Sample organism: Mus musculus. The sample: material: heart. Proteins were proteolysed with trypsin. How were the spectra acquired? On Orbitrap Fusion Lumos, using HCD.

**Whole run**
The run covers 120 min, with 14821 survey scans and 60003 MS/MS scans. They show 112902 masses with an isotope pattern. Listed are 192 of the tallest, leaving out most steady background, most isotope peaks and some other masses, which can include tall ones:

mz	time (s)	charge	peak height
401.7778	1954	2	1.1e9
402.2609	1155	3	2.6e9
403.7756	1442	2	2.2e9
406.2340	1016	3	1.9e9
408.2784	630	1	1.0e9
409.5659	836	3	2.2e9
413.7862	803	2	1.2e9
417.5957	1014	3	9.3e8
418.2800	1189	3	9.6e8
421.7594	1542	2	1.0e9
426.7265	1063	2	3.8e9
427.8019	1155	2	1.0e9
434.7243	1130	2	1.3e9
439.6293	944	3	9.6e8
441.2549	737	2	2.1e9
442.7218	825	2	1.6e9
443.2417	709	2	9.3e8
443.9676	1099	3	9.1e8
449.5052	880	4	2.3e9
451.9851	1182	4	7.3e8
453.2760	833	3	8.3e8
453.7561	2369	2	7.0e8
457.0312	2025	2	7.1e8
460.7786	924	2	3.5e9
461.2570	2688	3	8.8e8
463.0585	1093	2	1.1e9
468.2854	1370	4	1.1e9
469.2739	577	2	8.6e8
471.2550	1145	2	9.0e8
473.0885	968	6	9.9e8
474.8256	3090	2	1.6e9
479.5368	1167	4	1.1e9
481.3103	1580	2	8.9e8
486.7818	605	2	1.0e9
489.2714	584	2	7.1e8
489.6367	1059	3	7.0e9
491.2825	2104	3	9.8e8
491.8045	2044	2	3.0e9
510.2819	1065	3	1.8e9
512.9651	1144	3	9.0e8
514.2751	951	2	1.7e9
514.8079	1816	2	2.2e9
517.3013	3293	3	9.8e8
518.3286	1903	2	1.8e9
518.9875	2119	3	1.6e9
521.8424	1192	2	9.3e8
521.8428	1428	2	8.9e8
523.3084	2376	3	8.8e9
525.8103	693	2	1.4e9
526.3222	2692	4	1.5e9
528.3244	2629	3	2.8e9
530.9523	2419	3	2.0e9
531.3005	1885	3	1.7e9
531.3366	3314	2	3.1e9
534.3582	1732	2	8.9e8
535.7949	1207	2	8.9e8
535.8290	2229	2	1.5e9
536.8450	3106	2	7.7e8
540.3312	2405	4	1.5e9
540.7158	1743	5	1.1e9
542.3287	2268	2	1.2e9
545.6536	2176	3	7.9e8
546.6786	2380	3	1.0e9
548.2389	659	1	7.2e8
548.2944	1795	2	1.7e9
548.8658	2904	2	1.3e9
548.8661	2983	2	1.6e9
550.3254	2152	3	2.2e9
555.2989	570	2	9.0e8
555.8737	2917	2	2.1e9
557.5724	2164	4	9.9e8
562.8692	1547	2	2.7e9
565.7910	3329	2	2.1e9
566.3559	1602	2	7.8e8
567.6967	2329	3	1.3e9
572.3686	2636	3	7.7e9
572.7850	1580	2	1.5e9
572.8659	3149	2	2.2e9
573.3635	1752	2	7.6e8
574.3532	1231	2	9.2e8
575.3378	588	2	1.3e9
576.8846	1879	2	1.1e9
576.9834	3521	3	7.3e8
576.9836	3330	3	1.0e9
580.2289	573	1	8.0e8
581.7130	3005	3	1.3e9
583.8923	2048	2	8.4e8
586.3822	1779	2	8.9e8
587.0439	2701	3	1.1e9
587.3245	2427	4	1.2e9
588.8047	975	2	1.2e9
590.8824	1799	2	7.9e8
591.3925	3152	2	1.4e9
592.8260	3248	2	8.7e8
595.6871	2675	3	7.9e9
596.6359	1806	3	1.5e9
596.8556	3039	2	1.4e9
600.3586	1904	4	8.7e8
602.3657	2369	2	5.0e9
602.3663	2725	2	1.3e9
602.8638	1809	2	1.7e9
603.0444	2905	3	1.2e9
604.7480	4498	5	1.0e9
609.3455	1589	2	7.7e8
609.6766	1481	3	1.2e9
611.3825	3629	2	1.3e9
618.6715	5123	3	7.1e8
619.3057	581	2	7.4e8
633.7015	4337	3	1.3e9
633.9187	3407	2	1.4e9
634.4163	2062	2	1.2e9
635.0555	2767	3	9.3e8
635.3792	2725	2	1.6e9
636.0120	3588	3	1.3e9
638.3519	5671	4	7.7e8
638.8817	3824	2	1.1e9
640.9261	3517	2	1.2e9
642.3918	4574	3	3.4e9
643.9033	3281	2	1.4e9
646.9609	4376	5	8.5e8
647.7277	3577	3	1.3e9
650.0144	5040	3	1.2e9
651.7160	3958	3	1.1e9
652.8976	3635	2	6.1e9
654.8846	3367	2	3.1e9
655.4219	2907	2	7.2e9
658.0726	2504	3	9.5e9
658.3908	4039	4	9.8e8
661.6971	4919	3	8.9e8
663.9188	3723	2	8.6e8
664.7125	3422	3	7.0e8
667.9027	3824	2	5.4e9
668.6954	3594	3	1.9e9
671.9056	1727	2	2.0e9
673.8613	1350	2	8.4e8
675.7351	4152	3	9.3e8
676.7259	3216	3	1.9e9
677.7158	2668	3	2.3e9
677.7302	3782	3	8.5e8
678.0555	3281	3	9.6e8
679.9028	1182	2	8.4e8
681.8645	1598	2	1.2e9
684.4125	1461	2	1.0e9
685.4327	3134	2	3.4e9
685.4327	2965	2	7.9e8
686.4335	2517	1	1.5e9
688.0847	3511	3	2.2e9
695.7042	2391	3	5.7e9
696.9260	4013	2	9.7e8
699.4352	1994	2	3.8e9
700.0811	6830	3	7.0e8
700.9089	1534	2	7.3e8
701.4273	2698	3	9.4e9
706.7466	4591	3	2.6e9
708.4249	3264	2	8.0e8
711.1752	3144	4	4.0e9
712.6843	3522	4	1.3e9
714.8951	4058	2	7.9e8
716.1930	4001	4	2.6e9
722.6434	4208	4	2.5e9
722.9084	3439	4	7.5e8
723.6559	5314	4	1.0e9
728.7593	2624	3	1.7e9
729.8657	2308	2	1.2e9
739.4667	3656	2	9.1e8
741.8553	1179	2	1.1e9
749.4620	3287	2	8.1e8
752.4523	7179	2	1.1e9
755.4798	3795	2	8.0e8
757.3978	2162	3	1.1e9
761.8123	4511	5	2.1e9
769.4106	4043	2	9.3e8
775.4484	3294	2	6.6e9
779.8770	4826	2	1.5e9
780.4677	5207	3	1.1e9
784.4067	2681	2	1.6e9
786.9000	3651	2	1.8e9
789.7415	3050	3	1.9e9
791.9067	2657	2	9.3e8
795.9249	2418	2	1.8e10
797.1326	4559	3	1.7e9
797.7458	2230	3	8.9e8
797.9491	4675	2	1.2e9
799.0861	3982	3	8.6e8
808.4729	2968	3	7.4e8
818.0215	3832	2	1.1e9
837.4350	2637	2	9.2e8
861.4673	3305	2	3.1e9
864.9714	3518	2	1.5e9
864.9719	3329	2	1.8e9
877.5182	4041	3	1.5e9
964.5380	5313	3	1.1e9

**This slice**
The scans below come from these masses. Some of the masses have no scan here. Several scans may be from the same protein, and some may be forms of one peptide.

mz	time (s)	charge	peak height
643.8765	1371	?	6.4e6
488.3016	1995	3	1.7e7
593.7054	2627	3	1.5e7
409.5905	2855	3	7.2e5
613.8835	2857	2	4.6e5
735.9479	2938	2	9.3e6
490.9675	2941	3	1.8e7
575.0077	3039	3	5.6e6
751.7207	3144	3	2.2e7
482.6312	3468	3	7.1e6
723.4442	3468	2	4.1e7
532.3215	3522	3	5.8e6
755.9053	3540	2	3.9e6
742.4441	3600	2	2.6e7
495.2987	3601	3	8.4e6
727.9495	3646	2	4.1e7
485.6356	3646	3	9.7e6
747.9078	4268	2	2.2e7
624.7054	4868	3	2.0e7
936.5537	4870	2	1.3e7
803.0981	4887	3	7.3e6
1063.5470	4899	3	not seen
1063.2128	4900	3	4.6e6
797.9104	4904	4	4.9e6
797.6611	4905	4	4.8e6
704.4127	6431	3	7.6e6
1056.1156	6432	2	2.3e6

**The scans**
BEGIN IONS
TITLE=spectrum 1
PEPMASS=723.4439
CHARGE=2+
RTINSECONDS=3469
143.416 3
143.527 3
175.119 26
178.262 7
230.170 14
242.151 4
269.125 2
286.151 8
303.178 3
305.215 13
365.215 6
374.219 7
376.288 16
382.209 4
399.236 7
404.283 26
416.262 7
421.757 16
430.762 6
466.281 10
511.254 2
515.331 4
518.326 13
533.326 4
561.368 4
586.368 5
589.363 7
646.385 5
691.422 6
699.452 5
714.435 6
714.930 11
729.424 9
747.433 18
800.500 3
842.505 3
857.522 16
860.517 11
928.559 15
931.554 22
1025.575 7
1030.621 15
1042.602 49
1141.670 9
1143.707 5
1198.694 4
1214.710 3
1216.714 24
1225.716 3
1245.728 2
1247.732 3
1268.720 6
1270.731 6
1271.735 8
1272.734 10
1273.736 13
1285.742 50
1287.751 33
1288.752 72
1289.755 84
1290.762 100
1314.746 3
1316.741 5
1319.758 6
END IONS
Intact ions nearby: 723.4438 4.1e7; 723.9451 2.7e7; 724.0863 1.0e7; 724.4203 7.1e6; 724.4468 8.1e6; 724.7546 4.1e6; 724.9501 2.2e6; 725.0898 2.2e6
First choice: (tmtpro)-VNAGTLAVLQR
Confidence: very strong
Ions assigned: y1 = 175.119, y2-NH3 = 286.151, y2 = 303.178, whole tag = 305.215, a1 = 376.288, y3-NH3 = 399.236, b1 = 404.283, y3 = 416.262, y4 = 515.331, b2 = 518.326, a3 = 561.368, y5 = 586.368, b3 = 589.363, b4 = 646.385, y6 = 699.452, parent-H2O++ = 714.435, parent-NH3++ = 714.930, b5-H2O = 729.424, b5 = 747.433, y7 = 800.500, b6-H2O = 842.505, y8 = 857.522, b6 = 860.517, y9 = 928.559, b7 = 931.554, y10-NH3 = 1025.575, b8 = 1030.621, y10 = 1042.602, b9 = 1143.707

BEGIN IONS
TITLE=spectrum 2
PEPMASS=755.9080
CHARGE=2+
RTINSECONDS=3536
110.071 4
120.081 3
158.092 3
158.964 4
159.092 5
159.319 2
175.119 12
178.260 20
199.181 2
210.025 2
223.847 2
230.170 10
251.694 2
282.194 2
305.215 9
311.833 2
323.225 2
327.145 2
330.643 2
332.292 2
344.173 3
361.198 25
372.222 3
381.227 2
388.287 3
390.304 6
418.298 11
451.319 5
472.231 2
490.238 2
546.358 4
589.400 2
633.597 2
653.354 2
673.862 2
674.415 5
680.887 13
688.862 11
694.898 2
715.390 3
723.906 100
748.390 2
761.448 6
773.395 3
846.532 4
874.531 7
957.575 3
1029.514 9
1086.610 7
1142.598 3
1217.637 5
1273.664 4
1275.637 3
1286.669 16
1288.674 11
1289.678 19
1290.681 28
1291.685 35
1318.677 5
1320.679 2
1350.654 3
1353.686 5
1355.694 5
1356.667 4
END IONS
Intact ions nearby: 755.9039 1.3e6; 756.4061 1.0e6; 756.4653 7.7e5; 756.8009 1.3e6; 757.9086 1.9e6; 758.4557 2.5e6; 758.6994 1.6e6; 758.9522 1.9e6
First choice: (tmtpro)-LQQSLM(ox)EWR
Confidence: very strong
Ions assigned: y1-NH3 = 158.092, imm. W = 159.092, y1 = 175.119, whole tag = 305.215, y2-NH3 = 344.173, y2 = 361.198, a1 = 390.304, b1 = 418.298, y3-H2O = 472.231, y3 = 490.238, b2 = 546.358, b3 = 674.415, parent-CH4SO++ = 723.906, b4 = 761.448, y6-CH4SO = 773.395, a5 = 846.532, b5 = 874.531, b6-CH4SO = 957.575, y8-CH4SO = 1029.514, b7-CH4SO = 1086.610, b8-H2O = 1318.677

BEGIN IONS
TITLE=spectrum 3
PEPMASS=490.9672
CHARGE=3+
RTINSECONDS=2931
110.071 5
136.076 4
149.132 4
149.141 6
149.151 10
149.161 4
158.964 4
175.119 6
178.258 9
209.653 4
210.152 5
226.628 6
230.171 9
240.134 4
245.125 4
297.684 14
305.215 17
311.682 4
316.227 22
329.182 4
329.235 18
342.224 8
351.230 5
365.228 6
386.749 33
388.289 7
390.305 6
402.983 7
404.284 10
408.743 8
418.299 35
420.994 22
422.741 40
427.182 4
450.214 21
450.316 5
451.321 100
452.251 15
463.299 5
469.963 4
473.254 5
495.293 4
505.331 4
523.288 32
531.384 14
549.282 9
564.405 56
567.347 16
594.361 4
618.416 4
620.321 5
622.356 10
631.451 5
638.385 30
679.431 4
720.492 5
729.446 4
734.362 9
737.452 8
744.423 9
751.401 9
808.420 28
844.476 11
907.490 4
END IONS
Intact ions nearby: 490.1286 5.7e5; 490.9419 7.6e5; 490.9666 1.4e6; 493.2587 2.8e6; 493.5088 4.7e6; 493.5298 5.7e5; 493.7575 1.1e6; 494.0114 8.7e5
First choice: (tmtpro)-M(ox)AVEGVLK(tmtpro)
Confidence: very strong
Ions assigned: whole tag = 305.215, y1 = 451.321, b1 = 452.251, a2 = 495.293, b2 = 523.288, y2 = 564.405, a3 = 594.361, b3 = 622.356, y4 = 720.492, b5-CH4SO = 744.423, b4 = 751.401, b5 = 808.420, b6 = 907.490

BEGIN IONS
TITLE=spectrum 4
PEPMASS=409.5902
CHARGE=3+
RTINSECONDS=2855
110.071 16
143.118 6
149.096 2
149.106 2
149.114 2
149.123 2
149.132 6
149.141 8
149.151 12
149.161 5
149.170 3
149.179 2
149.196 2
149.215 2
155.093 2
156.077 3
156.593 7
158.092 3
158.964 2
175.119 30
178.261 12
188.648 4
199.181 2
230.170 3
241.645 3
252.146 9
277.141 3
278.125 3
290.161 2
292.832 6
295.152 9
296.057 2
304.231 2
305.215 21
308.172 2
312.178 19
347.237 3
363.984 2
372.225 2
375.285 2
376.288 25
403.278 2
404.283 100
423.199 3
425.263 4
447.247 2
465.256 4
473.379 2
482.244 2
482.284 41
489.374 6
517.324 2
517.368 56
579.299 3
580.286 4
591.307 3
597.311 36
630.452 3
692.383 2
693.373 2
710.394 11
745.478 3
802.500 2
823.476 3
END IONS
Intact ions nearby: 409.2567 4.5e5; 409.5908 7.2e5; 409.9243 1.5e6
First choice: (tmtpro)-VLLDGIHR
Confidence: very strong
Ions assigned: imm. H = 110.071, y2++ = 156.593, y1-NH3 = 158.092, y1 = 175.119, y4++ = 241.645, y2-NH3 = 295.152, whole tag = 305.215, int(GIH) = 308.172, y2 = 312.178, a1 = 376.288, b1 = 404.283, int(DGIH) = 423.199, y3 = 425.263, y4-NH3 = 465.256, y4 = 482.284, a2 = 489.374, b2 = 517.368, y5-H2O = 579.299, y5-NH3 = 580.286, y5 = 597.311, b3 = 630.452, y6-H2O = 692.383, y6-NH3 = 693.373, y6 = 710.394, b4 = 745.478, b5 = 802.500, y7 = 823.476

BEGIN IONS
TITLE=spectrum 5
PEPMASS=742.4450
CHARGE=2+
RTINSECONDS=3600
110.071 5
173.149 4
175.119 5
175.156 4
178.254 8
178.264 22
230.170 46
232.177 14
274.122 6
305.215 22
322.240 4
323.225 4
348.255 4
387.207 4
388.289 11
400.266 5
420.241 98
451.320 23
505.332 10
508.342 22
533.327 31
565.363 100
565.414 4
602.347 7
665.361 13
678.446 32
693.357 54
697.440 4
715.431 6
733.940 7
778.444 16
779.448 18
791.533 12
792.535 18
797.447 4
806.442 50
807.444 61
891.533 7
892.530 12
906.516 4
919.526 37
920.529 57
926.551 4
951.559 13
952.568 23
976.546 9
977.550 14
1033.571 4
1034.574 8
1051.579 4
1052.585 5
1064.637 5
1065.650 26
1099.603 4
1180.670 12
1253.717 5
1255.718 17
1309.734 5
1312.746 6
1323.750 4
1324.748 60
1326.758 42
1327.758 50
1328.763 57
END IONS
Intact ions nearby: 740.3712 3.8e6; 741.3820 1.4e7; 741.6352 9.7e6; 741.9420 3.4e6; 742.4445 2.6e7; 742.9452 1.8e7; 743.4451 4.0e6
First choice: (tmtpro)-DIC(cam)LIGGK(tmtpro)
Confidence: very strong
Ions assigned: int(IC(cam)) = 274.122, whole tag = 305.215, int(IC(cam)L) = 387.207, b1 = 420.241, y1 = 451.320, a2 = 505.332, y2 = 508.342, b2 = 533.327, y3 = 565.363, a3 = 665.361, y4 = 678.446, b3 = 693.357, a4 = 778.444, y5 = 791.533, b4 = 806.442, a5 = 891.533, b5 = 919.526, y6 = 951.559, b6 = 976.546, b7 = 1033.571, y7 = 1064.637

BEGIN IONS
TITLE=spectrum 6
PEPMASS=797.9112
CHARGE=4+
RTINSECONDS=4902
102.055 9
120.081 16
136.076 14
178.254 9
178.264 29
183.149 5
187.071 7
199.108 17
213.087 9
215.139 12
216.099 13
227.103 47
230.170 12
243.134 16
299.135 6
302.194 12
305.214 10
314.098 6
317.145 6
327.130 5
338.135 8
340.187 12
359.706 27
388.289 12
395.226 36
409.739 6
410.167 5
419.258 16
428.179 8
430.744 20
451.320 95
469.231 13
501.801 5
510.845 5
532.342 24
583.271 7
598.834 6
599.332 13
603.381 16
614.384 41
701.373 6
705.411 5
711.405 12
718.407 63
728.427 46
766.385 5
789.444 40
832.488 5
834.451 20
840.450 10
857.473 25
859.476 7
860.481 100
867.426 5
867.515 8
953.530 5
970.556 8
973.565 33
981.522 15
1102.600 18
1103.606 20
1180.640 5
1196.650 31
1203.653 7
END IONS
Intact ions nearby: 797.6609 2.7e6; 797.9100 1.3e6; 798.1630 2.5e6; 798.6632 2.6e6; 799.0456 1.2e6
First choice: (tmtpro)-NLADAAIETNTEDSLEPELENYK(tmtpro) picked at isotope +1
Confidence: very strong
Ions assigned: imm. E = 102.055, imm. Y = 136.076, int(AD) = 187.071, int(EP-CO) = 199.108, int(IE-CO) = 215.139, int(TN) = 216.099, int(EP) = 227.103, int(IE) = 243.134, int(TNT-H2O) = 299.135, whole tag = 305.214, int(TNT) = 317.145, int(LEP) = 340.187, b1 = 419.258, y1 = 451.320, int(LEPE) = 469.231, b2 = 532.342, int(PELEN) = 583.271, y7++ = 598.834, y7++ M+1 = 599.332, b3 = 603.381, y2 = 614.384, b4-NH3 = 701.373, y3-NH3 = 711.405, b4 = 718.407, y3 = 728.427, b5 = 789.444, a6 = 832.488, y4-NH3 = 840.450, y4 = 857.473, b6 = 860.481, y5-NH3 = 953.530, y5 = 970.556, b7 = 973.565, b8 = 1102.600, b8 M+1 = 1103.606, y7 = 1196.650, b9 = 1203.653

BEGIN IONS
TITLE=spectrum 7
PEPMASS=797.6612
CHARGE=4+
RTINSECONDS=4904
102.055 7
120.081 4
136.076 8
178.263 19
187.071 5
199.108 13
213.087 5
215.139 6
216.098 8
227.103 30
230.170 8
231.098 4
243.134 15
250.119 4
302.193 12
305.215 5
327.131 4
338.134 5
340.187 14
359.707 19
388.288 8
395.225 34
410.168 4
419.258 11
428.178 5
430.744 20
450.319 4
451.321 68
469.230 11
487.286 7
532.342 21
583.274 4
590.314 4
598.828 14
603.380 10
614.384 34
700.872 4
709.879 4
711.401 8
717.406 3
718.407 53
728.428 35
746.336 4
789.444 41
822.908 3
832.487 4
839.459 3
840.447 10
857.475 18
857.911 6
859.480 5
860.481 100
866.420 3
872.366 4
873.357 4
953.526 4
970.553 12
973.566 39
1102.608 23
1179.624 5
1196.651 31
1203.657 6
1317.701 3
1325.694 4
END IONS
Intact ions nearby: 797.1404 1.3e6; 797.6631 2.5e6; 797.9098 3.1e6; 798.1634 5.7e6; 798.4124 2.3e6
First choice: (tmtpro)-NLADAAIETNTEDSLEPELENYK(tmtpro)
Confidence: very strong
Ions assigned: imm. E = 102.055, imm. Y = 136.076, int(AD) = 187.071, int(EP-CO) = 199.108, int(ET-H2O) = 213.087, int(IE-CO) = 215.139, int(TN) = 216.098, int(EP) = 227.103, int(ET) = 231.098, int(IE) = 243.134, whole tag = 305.215, int(LEP) = 340.187, b1 = 419.258, y1 = 451.321, int(LEPE) = 469.230, b2 = 532.342, int(PELEN) = 583.274, y7-NH3++ = 590.314, y7++ = 598.828, b3 = 603.380, y2 = 614.384, y3-NH3 = 711.401, b4 = 718.407, y3 = 728.428, int(PELENY) = 746.336, b5 = 789.444, a6 = 832.487, y4-H2O = 839.459, y4-NH3 = 840.447, y4 = 857.475, b6 = 860.481, y5-NH3 = 953.526, y5 = 970.553, b7 = 973.566, b8 = 1102.608, y7-NH3 = 1179.624, y7 = 1196.651, b9 = 1203.657, b10 = 1317.701, y8 = 1325.694

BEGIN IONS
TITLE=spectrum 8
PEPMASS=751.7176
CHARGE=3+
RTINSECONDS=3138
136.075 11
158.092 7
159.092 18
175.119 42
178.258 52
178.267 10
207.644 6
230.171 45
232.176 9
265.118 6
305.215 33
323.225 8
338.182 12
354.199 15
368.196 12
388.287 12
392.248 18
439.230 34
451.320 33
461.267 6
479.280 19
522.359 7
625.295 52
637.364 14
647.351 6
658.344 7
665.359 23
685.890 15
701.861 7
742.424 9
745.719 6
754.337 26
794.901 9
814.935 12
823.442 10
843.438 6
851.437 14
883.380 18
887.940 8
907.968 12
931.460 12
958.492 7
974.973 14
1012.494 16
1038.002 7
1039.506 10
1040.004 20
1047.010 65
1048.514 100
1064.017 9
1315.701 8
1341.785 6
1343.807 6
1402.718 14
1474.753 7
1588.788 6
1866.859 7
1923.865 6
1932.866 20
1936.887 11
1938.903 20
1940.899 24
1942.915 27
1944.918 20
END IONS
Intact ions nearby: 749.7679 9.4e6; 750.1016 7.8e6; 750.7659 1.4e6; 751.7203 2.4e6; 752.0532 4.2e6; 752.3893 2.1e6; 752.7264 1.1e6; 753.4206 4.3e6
First choice: (tmtpro)-SSWWSK(tmtpro)EEGETYR
Confidence: very strong
Ions assigned: imm. Y = 136.075, y1-NH3 = 158.092, imm. W = 159.092, y1 = 175.119, int(TY) = 265.118, whole tag = 305.215, y2 = 338.182, b1 = 392.248, y3 = 439.230, b2-H2O = 461.267, b2 = 479.280, y5 = 625.295, a3 = 637.364, b3-H2O = 647.351, y8++ = 658.344, b3 = 665.359, b6++ = 685.890, y9++ = 701.861, parent-H2O+++ = 745.719, y6 = 754.337, y10++ = 794.901, b8++ = 814.935, a4 = 823.442, b9++ = 843.438, b4 = 851.437, y7 = 883.380, y11++ = 887.940, b10++ = 907.968, y12++ = 931.460, b11++ = 958.492, y9 = 1402.718, y10 = 1588.788

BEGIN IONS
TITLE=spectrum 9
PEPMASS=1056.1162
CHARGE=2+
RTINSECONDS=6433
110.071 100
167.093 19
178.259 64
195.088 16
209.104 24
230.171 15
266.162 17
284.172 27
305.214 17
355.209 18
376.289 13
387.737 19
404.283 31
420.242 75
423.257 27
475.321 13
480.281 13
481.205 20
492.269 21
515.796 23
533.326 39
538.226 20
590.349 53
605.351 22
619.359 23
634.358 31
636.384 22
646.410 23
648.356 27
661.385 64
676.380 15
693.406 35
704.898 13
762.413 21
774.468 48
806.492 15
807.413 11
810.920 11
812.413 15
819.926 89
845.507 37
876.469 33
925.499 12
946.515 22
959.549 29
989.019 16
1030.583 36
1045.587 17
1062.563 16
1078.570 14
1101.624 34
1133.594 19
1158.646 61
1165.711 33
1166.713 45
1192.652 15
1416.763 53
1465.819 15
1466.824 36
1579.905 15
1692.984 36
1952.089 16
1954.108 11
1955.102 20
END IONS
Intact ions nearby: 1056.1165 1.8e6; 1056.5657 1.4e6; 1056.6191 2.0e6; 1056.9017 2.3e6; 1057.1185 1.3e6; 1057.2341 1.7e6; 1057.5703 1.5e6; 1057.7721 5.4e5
First choice: (tmtpro)-DLLGQDVFLIGPPGPLR
Confidence: very strong
Ions assigned: whole tag = 305.214, b1 = 420.242, b2 = 533.326, y6-NH3 = 619.359, y6 = 636.384, b3 = 646.410, y7-NH3 = 676.380, y7 = 693.406, y13++ = 704.898, y8 = 806.492, b6 = 946.515, b7 = 1045.587, y11 = 1165.711, y11 M+1 = 1166.713, b8 = 1192.652, y14 = 1465.819

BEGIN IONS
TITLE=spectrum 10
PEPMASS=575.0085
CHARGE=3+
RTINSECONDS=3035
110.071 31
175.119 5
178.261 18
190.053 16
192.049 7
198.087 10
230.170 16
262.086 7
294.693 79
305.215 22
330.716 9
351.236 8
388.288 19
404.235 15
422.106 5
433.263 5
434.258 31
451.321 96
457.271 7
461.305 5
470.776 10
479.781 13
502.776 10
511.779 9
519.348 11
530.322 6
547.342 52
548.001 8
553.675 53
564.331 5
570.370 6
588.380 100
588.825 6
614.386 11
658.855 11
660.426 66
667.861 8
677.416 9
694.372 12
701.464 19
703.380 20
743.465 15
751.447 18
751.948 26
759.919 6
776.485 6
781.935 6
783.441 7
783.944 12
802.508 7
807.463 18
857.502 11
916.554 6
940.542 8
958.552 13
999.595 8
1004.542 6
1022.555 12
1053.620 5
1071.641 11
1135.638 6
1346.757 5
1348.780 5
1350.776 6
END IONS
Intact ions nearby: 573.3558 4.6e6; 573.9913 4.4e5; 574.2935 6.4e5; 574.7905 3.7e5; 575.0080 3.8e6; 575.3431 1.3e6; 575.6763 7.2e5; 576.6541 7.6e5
First choice: (tmtpro)-EILM(ox)NTLHK(tmtpro)
Confidence: very strong
Ions assigned: imm. H = 110.071, int(M(ox)N) = 262.086, y2++ = 294.693, whole tag = 305.215, y3++ = 351.236, b1 = 434.258, y1 = 451.321, a2 = 519.348, b2 = 547.342, parent-CH4SO+++ = 553.675, y2-H2O = 570.370, y2 = 588.380, b3 = 660.426, y3 = 701.464, b4-CH4SO = 743.465, y4 = 802.508, b4 = 807.463, b5-CH4SO = 857.502, y5 = 916.554, b6-CH4SO = 958.552, y6-CH4SO = 999.595, b6-H2O = 1004.542, b6 = 1022.555, b7-CH4SO = 1071.641, b7 = 1135.638

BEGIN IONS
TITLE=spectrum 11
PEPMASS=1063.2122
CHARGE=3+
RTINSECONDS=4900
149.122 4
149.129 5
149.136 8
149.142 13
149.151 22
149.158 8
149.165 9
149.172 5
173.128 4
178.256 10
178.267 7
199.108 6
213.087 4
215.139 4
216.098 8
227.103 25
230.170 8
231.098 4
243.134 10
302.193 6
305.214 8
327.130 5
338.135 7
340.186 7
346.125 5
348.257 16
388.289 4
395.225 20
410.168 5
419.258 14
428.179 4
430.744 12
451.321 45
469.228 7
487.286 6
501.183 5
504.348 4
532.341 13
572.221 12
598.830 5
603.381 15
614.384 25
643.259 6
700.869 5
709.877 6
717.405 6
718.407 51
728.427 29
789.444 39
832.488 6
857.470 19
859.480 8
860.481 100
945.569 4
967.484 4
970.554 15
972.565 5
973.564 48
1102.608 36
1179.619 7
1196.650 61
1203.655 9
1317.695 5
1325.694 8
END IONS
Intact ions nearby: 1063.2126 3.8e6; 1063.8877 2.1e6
The same neutral mass as scan 7, in a different charge state and at about the same time. Recurring here: that scan's y1, y2, y3, y4, y5, y7, y7++ and y8.
First choice: (tmtpro)-NLADAAIETNTEDSLEPELENYK(tmtpro)
Confidence: very strong
Ions assigned: int(EP-CO) = 199.108, int(ET-H2O) = 213.087, int(IE-CO) = 215.139, int(TN) = 216.098, int(EP) = 227.103, int(ET) = 231.098, int(IE) = 243.134, whole tag = 305.214, int(LEP) = 340.186, int(TED) = 346.125, b1 = 419.258, y1 = 451.321, int(LEPE) = 469.228, a2 = 504.348, b2 = 532.341, y7++ = 598.830, b3 = 603.381, y2 = 614.384, b4 = 718.407, y3 = 728.427, b5 = 789.444, a6 = 832.488, y4 = 857.470, b6 = 860.481, a7 = 945.569, y5 = 970.554, b7 = 973.564, b8 = 1102.608, y7-NH3 = 1179.619, y7 = 1196.650, b9 = 1203.655, b10 = 1317.695, y8 = 1325.694

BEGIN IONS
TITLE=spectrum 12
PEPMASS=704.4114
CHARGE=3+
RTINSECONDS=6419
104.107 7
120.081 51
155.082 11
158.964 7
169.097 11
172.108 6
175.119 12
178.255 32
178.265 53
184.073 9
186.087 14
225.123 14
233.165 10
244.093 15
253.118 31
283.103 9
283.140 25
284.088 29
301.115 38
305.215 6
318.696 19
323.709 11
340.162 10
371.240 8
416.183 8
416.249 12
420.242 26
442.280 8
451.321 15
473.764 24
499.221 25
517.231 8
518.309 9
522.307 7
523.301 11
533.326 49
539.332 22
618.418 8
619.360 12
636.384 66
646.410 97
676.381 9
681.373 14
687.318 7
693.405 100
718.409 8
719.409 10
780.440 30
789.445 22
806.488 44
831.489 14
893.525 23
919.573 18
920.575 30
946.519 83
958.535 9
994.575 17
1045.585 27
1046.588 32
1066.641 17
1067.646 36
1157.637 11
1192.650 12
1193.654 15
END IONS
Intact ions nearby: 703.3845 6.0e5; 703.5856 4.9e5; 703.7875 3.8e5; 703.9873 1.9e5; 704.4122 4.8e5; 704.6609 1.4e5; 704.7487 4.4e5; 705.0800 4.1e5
Same neutral mass as scan 9, at another charge and at about the same time. The peaks in common include that scan's b2, b3, b6, b7, b8, y6, y7 and y8.
First choice: (tmtpro)-DLLGQDVFLIGPPGPLR
Confidence: very strong
Ions assigned: imm. F = 120.081, int(GP) = 155.082, y1 = 175.119, int(GQ) = 186.087, int(QD) = 244.093, int(GQD) = 301.115, whole tag = 305.215, y6++ = 318.696, b1 = 420.242, y4 = 442.280, y5-NH3 = 522.307, b2 = 533.326, y5 = 539.332, a3 = 618.418, y6-NH3 = 619.360, y6 = 636.384, b3 = 646.410, y7-NH3 = 676.381, y7 = 693.405, y8 = 806.488, b5 = 831.489, y9 = 919.573, b6 = 946.519, b7 = 1045.585, b7 M+1 = 1046.588, y10 = 1066.641, b8 = 1192.650, b8 M+1 = 1193.654

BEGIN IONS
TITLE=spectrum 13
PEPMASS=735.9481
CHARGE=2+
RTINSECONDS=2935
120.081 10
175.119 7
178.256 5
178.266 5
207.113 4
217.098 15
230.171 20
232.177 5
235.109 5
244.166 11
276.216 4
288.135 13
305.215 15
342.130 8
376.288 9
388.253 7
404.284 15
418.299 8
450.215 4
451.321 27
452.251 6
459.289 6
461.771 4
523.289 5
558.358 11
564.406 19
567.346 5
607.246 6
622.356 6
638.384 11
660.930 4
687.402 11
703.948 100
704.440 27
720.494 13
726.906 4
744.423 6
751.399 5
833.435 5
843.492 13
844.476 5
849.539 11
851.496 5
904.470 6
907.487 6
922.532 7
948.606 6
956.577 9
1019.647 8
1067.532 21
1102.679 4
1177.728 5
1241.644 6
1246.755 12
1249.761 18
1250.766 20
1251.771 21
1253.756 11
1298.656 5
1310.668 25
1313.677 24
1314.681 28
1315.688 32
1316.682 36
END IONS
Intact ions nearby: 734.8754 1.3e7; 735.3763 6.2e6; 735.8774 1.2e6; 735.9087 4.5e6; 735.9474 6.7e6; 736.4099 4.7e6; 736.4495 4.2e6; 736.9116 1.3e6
Same neutral mass as scan 3, at another charge and at about the same time. The peaks in common include that scan's b1, b2, b3, b4, b6, y1, y2 and y4.
First choice: (tmtpro)-M(ox)AVEGVLK(tmtpro)
Confidence: strong
Ions assigned: whole tag = 305.215, y1 = 451.321, b1 = 452.251, b2-CH4SO = 459.289, b2 = 523.289, b3-CH4SO = 558.358, y2 = 564.406, b3 = 622.356, b4-CH4SO = 687.402, parent-CH4SO++ = 703.948, y4 = 720.494, b5-CH4SO = 744.423, b4 = 751.399, b6-CH4SO = 843.492, y5 = 849.539, b6 = 907.487, y6 = 948.606, b7-CH4SO = 956.577, y7 = 1019.647

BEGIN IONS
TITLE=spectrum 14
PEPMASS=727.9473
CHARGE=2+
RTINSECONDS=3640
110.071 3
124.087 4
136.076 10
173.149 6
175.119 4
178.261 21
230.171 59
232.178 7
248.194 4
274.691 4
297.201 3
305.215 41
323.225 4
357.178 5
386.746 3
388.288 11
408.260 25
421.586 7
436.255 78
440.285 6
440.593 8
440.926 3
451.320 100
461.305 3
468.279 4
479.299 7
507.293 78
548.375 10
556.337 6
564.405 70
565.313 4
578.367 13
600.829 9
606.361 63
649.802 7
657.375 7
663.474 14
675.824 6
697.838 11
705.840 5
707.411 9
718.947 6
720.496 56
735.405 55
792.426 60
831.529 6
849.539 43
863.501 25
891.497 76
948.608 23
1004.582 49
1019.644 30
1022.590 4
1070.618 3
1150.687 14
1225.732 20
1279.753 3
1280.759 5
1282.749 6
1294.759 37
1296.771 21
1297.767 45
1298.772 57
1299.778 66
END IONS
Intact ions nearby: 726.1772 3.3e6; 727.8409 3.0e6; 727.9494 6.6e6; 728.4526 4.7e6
Compared with scan 3, this peptide measures about 16.00 Da lighter. Recurring here: that scan's y1, y2 and y4. Shifted by that mass: scan 3's b1 to 436.255, b2 to 507.293, b3 to 606.361, b4 to 735.405, b5 to 792.426.
First choice: (tmtpro)-MAVEGVLK(tmtpro)
Confidence: very strong
Ions assigned: whole tag = 305.215, int(AVEG) = 357.178, a1 = 408.260, b1 = 436.255, y1 = 451.320, a2 = 479.299, b2 = 507.293, y2 = 564.405, a3 = 578.367, b3 = 606.361, y3 = 663.474, a4 = 707.411, parent-H2O++ = 718.947, y4 = 720.496, b4 = 735.405, b5 = 792.426, y5-H2O = 831.529, y5 = 849.539, a6 = 863.501, b6 = 891.497, y6 = 948.608, b7 = 1004.582, y7 = 1019.644

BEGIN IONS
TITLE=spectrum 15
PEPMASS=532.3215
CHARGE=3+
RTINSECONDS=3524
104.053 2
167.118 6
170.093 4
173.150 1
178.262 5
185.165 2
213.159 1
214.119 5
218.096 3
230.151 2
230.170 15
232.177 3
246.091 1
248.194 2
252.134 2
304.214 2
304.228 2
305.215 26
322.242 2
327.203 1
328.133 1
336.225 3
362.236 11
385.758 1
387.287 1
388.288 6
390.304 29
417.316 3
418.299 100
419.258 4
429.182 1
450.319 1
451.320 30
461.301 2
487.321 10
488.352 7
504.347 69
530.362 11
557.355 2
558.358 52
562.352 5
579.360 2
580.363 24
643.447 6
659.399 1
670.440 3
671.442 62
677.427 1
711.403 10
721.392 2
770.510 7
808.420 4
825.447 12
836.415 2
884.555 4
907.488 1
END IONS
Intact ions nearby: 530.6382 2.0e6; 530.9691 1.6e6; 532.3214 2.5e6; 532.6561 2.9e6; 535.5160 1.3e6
First choice: (tmtpro)-GPVLVNMEK(tmtpro)
Confidence: very strong
Ions assigned: imm. M = 104.053, int(VL-CO) = 185.165, int(VL) = 213.159, int(VN) = 214.119, int(NM-CO) = 218.096, int(NM) = 246.091, whole tag = 305.215, int(LVN) = 327.203, b1 = 362.236, y1 = 451.320, a3 = 530.362, b3 = 558.358, y2-H2O = 562.352, y2 = 580.363, a4 = 643.447, b4 = 671.442, y3 = 711.403, b5 = 770.510, y4-NH3 = 808.420, y4 = 825.447, b6 = 884.555, y5-NH3 = 907.488

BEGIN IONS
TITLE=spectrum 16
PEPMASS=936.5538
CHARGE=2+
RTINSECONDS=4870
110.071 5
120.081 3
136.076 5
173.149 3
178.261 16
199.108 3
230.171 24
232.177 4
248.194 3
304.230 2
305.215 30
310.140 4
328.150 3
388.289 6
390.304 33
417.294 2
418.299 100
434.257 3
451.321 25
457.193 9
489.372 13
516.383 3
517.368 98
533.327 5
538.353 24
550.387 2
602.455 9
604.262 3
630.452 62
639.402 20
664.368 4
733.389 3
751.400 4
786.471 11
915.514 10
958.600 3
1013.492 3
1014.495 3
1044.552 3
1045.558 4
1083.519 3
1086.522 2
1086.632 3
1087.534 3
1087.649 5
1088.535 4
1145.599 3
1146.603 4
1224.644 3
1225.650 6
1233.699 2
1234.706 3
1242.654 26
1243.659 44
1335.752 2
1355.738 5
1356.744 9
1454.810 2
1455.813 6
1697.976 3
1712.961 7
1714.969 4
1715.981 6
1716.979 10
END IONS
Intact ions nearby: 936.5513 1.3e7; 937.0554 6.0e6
First choice: (tmtpro)-LVLPTEEFTSK(tmtpro)
Confidence: very strong
Ions assigned: imm. F = 120.081, int(PT) = 199.108, whole tag = 305.215, int(PTE-H2O) = 310.140, int(PTE) = 328.150, a1 = 390.304, b1 = 418.299, y1 = 451.321, int(PTEE) = 457.193, a2 = 489.372, b2 = 517.368, y2 = 538.353, a3 = 602.455, int(PTEEF) = 604.262, b3 = 630.452, y3 = 639.402, y4 = 786.471, y5 = 915.514, y6 = 1044.552, y6 M+1 = 1045.558, b7 = 1086.632, y7 = 1145.599, y7 M+1 = 1146.603, y8-H2O = 1224.644, b8 = 1233.699, b8 M+1 = 1234.706, y8 = 1242.654, y9 = 1355.738, y10 = 1454.810

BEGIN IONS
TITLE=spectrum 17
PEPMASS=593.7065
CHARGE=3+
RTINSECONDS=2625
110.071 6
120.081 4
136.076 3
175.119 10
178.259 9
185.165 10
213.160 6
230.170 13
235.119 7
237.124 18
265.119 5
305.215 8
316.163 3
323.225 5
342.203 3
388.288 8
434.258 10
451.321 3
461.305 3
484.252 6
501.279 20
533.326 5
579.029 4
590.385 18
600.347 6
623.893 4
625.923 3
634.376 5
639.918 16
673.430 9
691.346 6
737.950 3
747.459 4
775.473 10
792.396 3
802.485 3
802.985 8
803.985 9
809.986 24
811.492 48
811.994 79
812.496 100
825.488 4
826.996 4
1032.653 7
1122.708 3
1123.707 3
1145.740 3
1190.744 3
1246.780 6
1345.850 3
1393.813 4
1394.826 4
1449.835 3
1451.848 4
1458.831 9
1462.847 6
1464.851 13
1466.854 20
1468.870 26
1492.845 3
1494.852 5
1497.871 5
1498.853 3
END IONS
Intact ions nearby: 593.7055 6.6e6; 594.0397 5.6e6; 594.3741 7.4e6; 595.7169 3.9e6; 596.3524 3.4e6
First choice: (tmtpro)-EVTIK(tmtpro)VPAGTR
Confidence: very strong
Ions assigned: y1 = 175.119, whole tag = 305.215, y3-NH3 = 316.163, b1 = 434.258, y5-NH3 = 484.252, y5 = 501.279, b2 = 533.326, b5++ = 590.385, y6 = 600.347, y9++ = 623.893, b3 = 634.376, b6++ = 639.918, y10++ = 673.430, b4 = 747.459, y7 = 1032.653, y8 = 1145.740, y9 = 1246.780, y10 = 1345.850

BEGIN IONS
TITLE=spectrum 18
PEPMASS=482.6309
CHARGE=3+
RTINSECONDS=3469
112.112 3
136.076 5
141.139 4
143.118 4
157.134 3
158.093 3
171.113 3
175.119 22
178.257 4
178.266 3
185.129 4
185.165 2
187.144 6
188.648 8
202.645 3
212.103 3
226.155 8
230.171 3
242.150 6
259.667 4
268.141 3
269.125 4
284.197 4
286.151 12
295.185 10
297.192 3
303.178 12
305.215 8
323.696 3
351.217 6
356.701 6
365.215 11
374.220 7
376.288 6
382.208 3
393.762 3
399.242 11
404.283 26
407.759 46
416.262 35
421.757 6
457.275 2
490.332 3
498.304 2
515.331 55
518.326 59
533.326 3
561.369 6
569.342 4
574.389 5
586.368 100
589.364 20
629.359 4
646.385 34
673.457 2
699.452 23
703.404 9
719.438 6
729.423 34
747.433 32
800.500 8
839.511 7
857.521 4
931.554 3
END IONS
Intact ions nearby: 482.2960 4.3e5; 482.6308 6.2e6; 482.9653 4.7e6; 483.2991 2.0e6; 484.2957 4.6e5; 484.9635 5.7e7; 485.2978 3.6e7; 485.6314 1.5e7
The same neutral mass as scan 1, at another charge and at about the same time. Shared peaks include scan 1's y1, y2, y3, y4, y5, y6, y7 and y8.
First choice: (tmtpro)-VNAGTLAVLQR
Confidence: very strong
Ions assigned: int(AV-CO) = 143.118, int(LA-CO) = 157.134, y1-NH3 = 158.093, int(AV) = 171.113, y1 = 175.119, int(LA) = 185.129, int(LQ) = 242.150, int(LAV) = 284.197, y2-NH3 = 286.151, y2 = 303.178, whole tag = 305.215, a1 = 376.288, b1 = 404.283, y3 = 416.262, a2 = 490.332, y4-NH3 = 498.304, y4 = 515.331, b2 = 518.326, a3 = 561.369, y5-NH3 = 569.342, y5 = 586.368, b3 = 589.364, b4-NH3 = 629.359, b4 = 646.385, y6 = 699.452, a5 = 719.438, b5-H2O = 729.423, b5 = 747.433, y7 = 800.500, y8-H2O = 839.511, y8 = 857.521, b7 = 931.554

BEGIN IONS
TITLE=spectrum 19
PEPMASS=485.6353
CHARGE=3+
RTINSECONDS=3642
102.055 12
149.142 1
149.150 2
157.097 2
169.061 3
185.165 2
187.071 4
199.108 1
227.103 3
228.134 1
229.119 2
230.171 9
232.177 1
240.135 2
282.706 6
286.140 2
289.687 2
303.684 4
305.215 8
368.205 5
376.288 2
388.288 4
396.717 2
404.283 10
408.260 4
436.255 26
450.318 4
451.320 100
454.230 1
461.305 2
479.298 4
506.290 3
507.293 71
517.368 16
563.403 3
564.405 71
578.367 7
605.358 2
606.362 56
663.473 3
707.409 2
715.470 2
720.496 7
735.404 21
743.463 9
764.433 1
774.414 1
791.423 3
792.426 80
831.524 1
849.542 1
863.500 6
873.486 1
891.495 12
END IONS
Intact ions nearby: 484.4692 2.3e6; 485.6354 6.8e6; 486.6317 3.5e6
The same neutral mass as scan 14, at another charge and at about the same time. Shared peaks include that scan's b4, b5, b6, y1, y2, y3, y4 and y5.
First choice: (tmtpro)-MAVEGVLK(tmtpro)
Confidence: very strong
Ions assigned: imm. E = 102.055, int(GV) = 157.097, int(EG-H2O) = 169.061, int(EG) = 187.071, int(VE) = 229.119, y2++ = 282.706, int(VEG) = 286.140, whole tag = 305.215, a1 = 408.260, b1 = 436.255, y1 = 451.320, a2 = 479.298, b2 = 507.293, y2 = 564.405, a3 = 578.367, b3 = 606.362, y3 = 663.473, a4 = 707.409, y4 = 720.496, b4 = 735.404, a5 = 764.433, b5-H2O = 774.414, b5 = 792.426, y5-H2O = 831.524, y5 = 849.542, a6 = 863.500, b6-H2O = 873.486, b6 = 891.495

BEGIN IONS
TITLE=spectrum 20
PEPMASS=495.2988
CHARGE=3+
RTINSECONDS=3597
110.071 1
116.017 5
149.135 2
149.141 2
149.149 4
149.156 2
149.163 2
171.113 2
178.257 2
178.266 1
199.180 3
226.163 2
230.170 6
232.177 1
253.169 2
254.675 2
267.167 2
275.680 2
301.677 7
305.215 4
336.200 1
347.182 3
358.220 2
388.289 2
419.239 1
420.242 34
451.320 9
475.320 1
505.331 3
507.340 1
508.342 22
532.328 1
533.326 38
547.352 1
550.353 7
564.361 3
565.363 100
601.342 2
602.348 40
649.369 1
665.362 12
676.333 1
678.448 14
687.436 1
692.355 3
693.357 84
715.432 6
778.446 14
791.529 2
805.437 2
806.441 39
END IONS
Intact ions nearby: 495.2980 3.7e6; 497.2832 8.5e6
Same neutral mass as scan 5, in a different charge state and at about the same time. Recurring here: that scan's b2, b3, b4, y1, y2, y3, y4 and y5.
First choice: (tmtpro)-DIC(cam)LIGGK(tmtpro)
Confidence: very strong
Ions assigned: int(IG) = 171.113, y1++ = 226.163, y2++ = 254.675, whole tag = 305.215, b1 = 420.242, y1 = 451.320, a2 = 505.331, y2 = 508.342, b2 = 533.326, y3-H2O = 547.352, y3 = 565.363, a3 = 665.362, y4 = 678.448, b3 = 693.357, a4 = 778.446, y5 = 791.529, b4 = 806.441

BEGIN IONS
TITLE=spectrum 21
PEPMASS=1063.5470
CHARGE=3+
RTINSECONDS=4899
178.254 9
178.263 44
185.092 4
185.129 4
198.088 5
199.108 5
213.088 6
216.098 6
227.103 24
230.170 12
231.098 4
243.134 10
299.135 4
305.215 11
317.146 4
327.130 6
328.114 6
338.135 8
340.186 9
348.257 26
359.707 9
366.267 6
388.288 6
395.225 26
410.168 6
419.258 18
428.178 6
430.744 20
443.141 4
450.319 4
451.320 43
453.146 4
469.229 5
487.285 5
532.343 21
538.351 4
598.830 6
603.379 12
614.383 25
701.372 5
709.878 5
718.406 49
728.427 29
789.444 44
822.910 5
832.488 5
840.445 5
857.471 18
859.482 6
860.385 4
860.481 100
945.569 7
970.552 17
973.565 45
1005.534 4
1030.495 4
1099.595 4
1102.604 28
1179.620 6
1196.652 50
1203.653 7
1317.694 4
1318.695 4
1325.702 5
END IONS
First choice: (tmtpro)-NLADAAIETNTEDSLEPELENYK(tmtpro) picked at isotope +1
Confidence: very strong
Ions assigned: int(LA) = 185.129, int(TN-H2O) = 198.088, int(EP-CO) = 199.108, int(ET-H2O) = 213.088, int(TN) = 216.098, int(EP) = 227.103, int(ET) = 231.098, int(IE) = 243.134, int(TNT-H2O) = 299.135, whole tag = 305.215, int(TNT) = 317.146, int(LEP) = 340.186, b1 = 419.258, y1 = 451.320, int(LEPE) = 469.229, b2 = 532.343, y7++ = 598.830, b3 = 603.379, y2 = 614.383, b4 = 718.406, y3 = 728.427, b5 = 789.444, a6 = 832.488, y4-NH3 = 840.445, y4 = 857.471, b6 = 860.481, a7 = 945.569, y5 = 970.552, b7 = 973.565, y6 = 1099.595, b8 = 1102.604, y7-NH3 = 1179.620, y7 = 1196.652, b9 = 1203.653, b10 = 1317.694, b10 M+1 = 1318.695, y8 = 1325.702

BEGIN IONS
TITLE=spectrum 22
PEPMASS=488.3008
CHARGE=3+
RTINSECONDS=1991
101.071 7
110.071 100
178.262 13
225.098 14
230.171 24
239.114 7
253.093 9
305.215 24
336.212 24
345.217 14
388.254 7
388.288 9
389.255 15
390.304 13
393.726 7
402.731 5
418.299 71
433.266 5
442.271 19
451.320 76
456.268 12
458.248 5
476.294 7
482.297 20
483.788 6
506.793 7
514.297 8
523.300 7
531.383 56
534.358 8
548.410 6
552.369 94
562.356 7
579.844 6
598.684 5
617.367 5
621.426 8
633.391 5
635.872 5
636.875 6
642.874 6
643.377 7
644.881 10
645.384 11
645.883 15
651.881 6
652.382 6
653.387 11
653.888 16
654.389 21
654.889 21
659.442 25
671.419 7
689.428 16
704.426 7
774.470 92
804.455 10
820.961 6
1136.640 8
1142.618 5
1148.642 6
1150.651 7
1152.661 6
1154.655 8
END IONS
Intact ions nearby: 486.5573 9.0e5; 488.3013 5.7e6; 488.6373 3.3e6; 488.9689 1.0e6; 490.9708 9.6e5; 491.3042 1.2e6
First choice: (tmtpro)-LLQDHTK(tmtpro)
Confidence: very strong
Ions assigned: imm. Q = 101.071, imm. H = 110.071, int(DH-CO) = 225.098, int(HT) = 239.114, int(DH) = 253.093, whole tag = 305.215, y3-H2O++ = 336.212, y3++ = 345.217, a1 = 390.304, y4-H2O++ = 393.726, y4++ = 402.731, b1 = 418.299, y1 = 451.320, b5++ = 456.268, y5-NH3++ = 458.248, parent-H2O+++ = 482.297, b6++ = 506.793, y6-H2O++ = 514.297, y6++ = 523.300, b2 = 531.383, y2-H2O = 534.358, y2 = 552.369, b3 = 659.442, y3-H2O = 671.419, y3 = 689.428, b4 = 774.470, y4 = 804.455

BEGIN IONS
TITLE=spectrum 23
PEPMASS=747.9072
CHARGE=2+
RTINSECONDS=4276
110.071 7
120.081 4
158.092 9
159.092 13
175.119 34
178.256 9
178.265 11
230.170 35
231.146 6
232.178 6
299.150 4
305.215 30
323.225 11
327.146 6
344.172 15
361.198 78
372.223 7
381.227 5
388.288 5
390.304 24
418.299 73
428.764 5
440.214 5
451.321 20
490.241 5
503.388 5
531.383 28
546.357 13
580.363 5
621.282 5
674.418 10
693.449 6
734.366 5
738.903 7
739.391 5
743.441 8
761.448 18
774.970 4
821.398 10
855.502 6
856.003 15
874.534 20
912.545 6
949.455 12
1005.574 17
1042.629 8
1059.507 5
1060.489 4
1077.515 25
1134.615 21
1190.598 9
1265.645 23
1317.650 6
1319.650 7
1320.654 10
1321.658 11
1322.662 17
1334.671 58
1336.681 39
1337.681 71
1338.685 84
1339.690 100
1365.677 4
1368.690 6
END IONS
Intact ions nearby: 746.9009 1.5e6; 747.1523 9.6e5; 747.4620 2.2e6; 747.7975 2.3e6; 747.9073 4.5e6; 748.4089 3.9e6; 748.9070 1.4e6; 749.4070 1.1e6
Against scan 2, the neutral mass is about 16.00 Da lighter. The peaks in common include that scan's b1, b2, b3, b4, b5, y1, y2 and y3.
First choice: (tmtpro)-LQQSLMEWR
Confidence: very strong
Ions assigned: y1-NH3 = 158.092, imm. W = 159.092, y1 = 175.119, whole tag = 305.215, y2-NH3 = 344.172, y2 = 361.198, a1 = 390.304, b1 = 418.299, y3 = 490.241, b2 = 546.357, y4 = 621.282, b3 = 674.418, y5 = 734.366, parent-H2O++ = 738.903, parent-NH3++ = 739.391, b4-H2O = 743.441, b4 = 761.448, y6 = 821.398, b5 = 874.534, y7 = 949.455, b6 = 1005.574, y8-H2O = 1059.507, y8-NH3 = 1060.489, y8 = 1077.515, b7 = 1134.615

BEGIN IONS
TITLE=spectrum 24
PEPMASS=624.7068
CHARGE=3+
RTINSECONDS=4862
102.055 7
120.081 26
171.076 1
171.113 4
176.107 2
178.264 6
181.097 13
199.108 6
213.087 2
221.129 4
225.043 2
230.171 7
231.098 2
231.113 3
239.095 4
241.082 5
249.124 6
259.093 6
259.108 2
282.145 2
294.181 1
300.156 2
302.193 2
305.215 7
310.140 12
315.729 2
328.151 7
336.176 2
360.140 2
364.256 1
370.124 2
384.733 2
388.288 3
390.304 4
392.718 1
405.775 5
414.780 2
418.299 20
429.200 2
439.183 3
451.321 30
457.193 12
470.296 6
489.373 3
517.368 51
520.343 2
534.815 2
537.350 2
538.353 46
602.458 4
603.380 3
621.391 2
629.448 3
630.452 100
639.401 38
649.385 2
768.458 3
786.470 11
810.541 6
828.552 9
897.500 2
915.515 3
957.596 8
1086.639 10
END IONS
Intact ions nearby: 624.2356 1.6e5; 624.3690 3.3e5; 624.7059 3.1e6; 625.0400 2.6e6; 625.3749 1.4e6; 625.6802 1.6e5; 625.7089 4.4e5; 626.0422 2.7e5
The same neutral mass as scan 16, at another charge and at about the same time. The peaks in common include scan 16's b2, b3, b7, y1, y2, y3, y4 and y5.
First choice: (tmtpro)-LVLPTEEFTSK(tmtpro)
Confidence: very strong
Ions assigned: imm. E = 102.055, imm. F = 120.081, int(PT-CO) = 171.113, int(PT-H2O) = 181.097, int(PT) = 199.108, int(TE-H2O) = 213.087, int(FT-CO) = 221.129, int(TE) = 231.098, int(FT-H2O) = 231.113, int(EE-H2O) = 241.082, int(FT) = 249.124, int(EE) = 259.093, whole tag = 305.215, int(PTE-H2O) = 310.140, int(PTE) = 328.151, int(TEE) = 360.140, y4-H2O++ = 384.733, a1 = 390.304, b1 = 418.299, y1 = 451.321, int(PTEE) = 457.193, a2 = 489.373, b2 = 517.368, y2-H2O = 520.343, y2 = 538.353, a3 = 602.458, y3-H2O = 621.391, b3 = 630.452, y3 = 639.401, y4-H2O = 768.458, y4 = 786.470, b5-H2O = 810.541, b5 = 828.552, y5-H2O = 897.500, y5 = 915.515, b6 = 957.596, b7 = 1086.639

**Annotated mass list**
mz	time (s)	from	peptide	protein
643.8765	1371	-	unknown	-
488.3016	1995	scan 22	(tmtpro)-LLQDHTK(tmtpro)	Vwa8
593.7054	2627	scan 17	(tmtpro)-EVTIK(tmtpro)VPAGTR	Vwa8
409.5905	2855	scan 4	(tmtpro)-VLLDGIHR	Vwa8
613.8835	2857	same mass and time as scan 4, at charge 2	(tmtpro)-VLLDGIHR	Vwa8
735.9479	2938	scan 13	(tmtpro)-M(ox)AVEGVLK(tmtpro)	Vwa8
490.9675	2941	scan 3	(tmtpro)-M(ox)AVEGVLK(tmtpro)	Vwa8
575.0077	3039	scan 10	(tmtpro)-EILM(ox)NTLHK(tmtpro)	Vwa8
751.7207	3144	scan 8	(tmtpro)-SSWWSK(tmtpro)EEGETYR	Vwa8
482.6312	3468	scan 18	(tmtpro)-VNAGTLAVLQR	Vwa8
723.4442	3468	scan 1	(tmtpro)-VNAGTLAVLQR	Vwa8
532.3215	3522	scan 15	(tmtpro)-GPVLVNMEK(tmtpro)	Vwa8
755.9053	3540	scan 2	(tmtpro)-LQQSLM(ox)EWR	Vwa8
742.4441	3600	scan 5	(tmtpro)-DIC(cam)LIGGK(tmtpro)	Vwa8
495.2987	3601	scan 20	(tmtpro)-DIC(cam)LIGGK(tmtpro)	Vwa8
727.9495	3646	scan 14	(tmtpro)-MAVEGVLK(tmtpro)	Vwa8
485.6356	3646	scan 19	(tmtpro)-MAVEGVLK(tmtpro)	Vwa8
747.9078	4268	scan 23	(tmtpro)-LQQSLMEWR	Vwa8
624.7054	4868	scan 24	(tmtpro)-LVLPTEEFTSK(tmtpro)	Vwa8
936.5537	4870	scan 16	(tmtpro)-LVLPTEEFTSK(tmtpro)	Vwa8
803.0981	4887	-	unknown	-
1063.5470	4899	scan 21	(tmtpro)-NLADAAIETNTEDSLEPELENYK(tmtpro) picked at isotope +1	Vwa8
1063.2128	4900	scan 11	(tmtpro)-NLADAAIETNTEDSLEPELENYK(tmtpro)	Vwa8
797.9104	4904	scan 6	(tmtpro)-NLADAAIETNTEDSLEPELENYK(tmtpro) picked at isotope +1	Vwa8
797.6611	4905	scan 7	(tmtpro)-NLADAAIETNTEDSLEPELENYK(tmtpro)	Vwa8
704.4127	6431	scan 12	(tmtpro)-DLLGQDVFLIGPPGPLR	Vwa8
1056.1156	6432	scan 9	(tmtpro)-DLLGQDVFLIGPPGPLR	Vwa8

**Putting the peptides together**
- Scans 1, 2, 3, 4, 5, 6, 7, 8, 9, 10, 11, 12, 13, 14, 15, 16, 17, 18, 19, 20, 21, 22, 23 and 24: 13 peptides of von Willebrand factor A domain-containing protein 8 (Vwa8, Q8CC88). These scans cover residues 99-115, 214-220, 352-359, 399-409, 441-448, 510-528, 700-722, 1013-1021, 1075-1083, 1204-1214, 1216-1228 and 1517-1525 of its 1905 residues.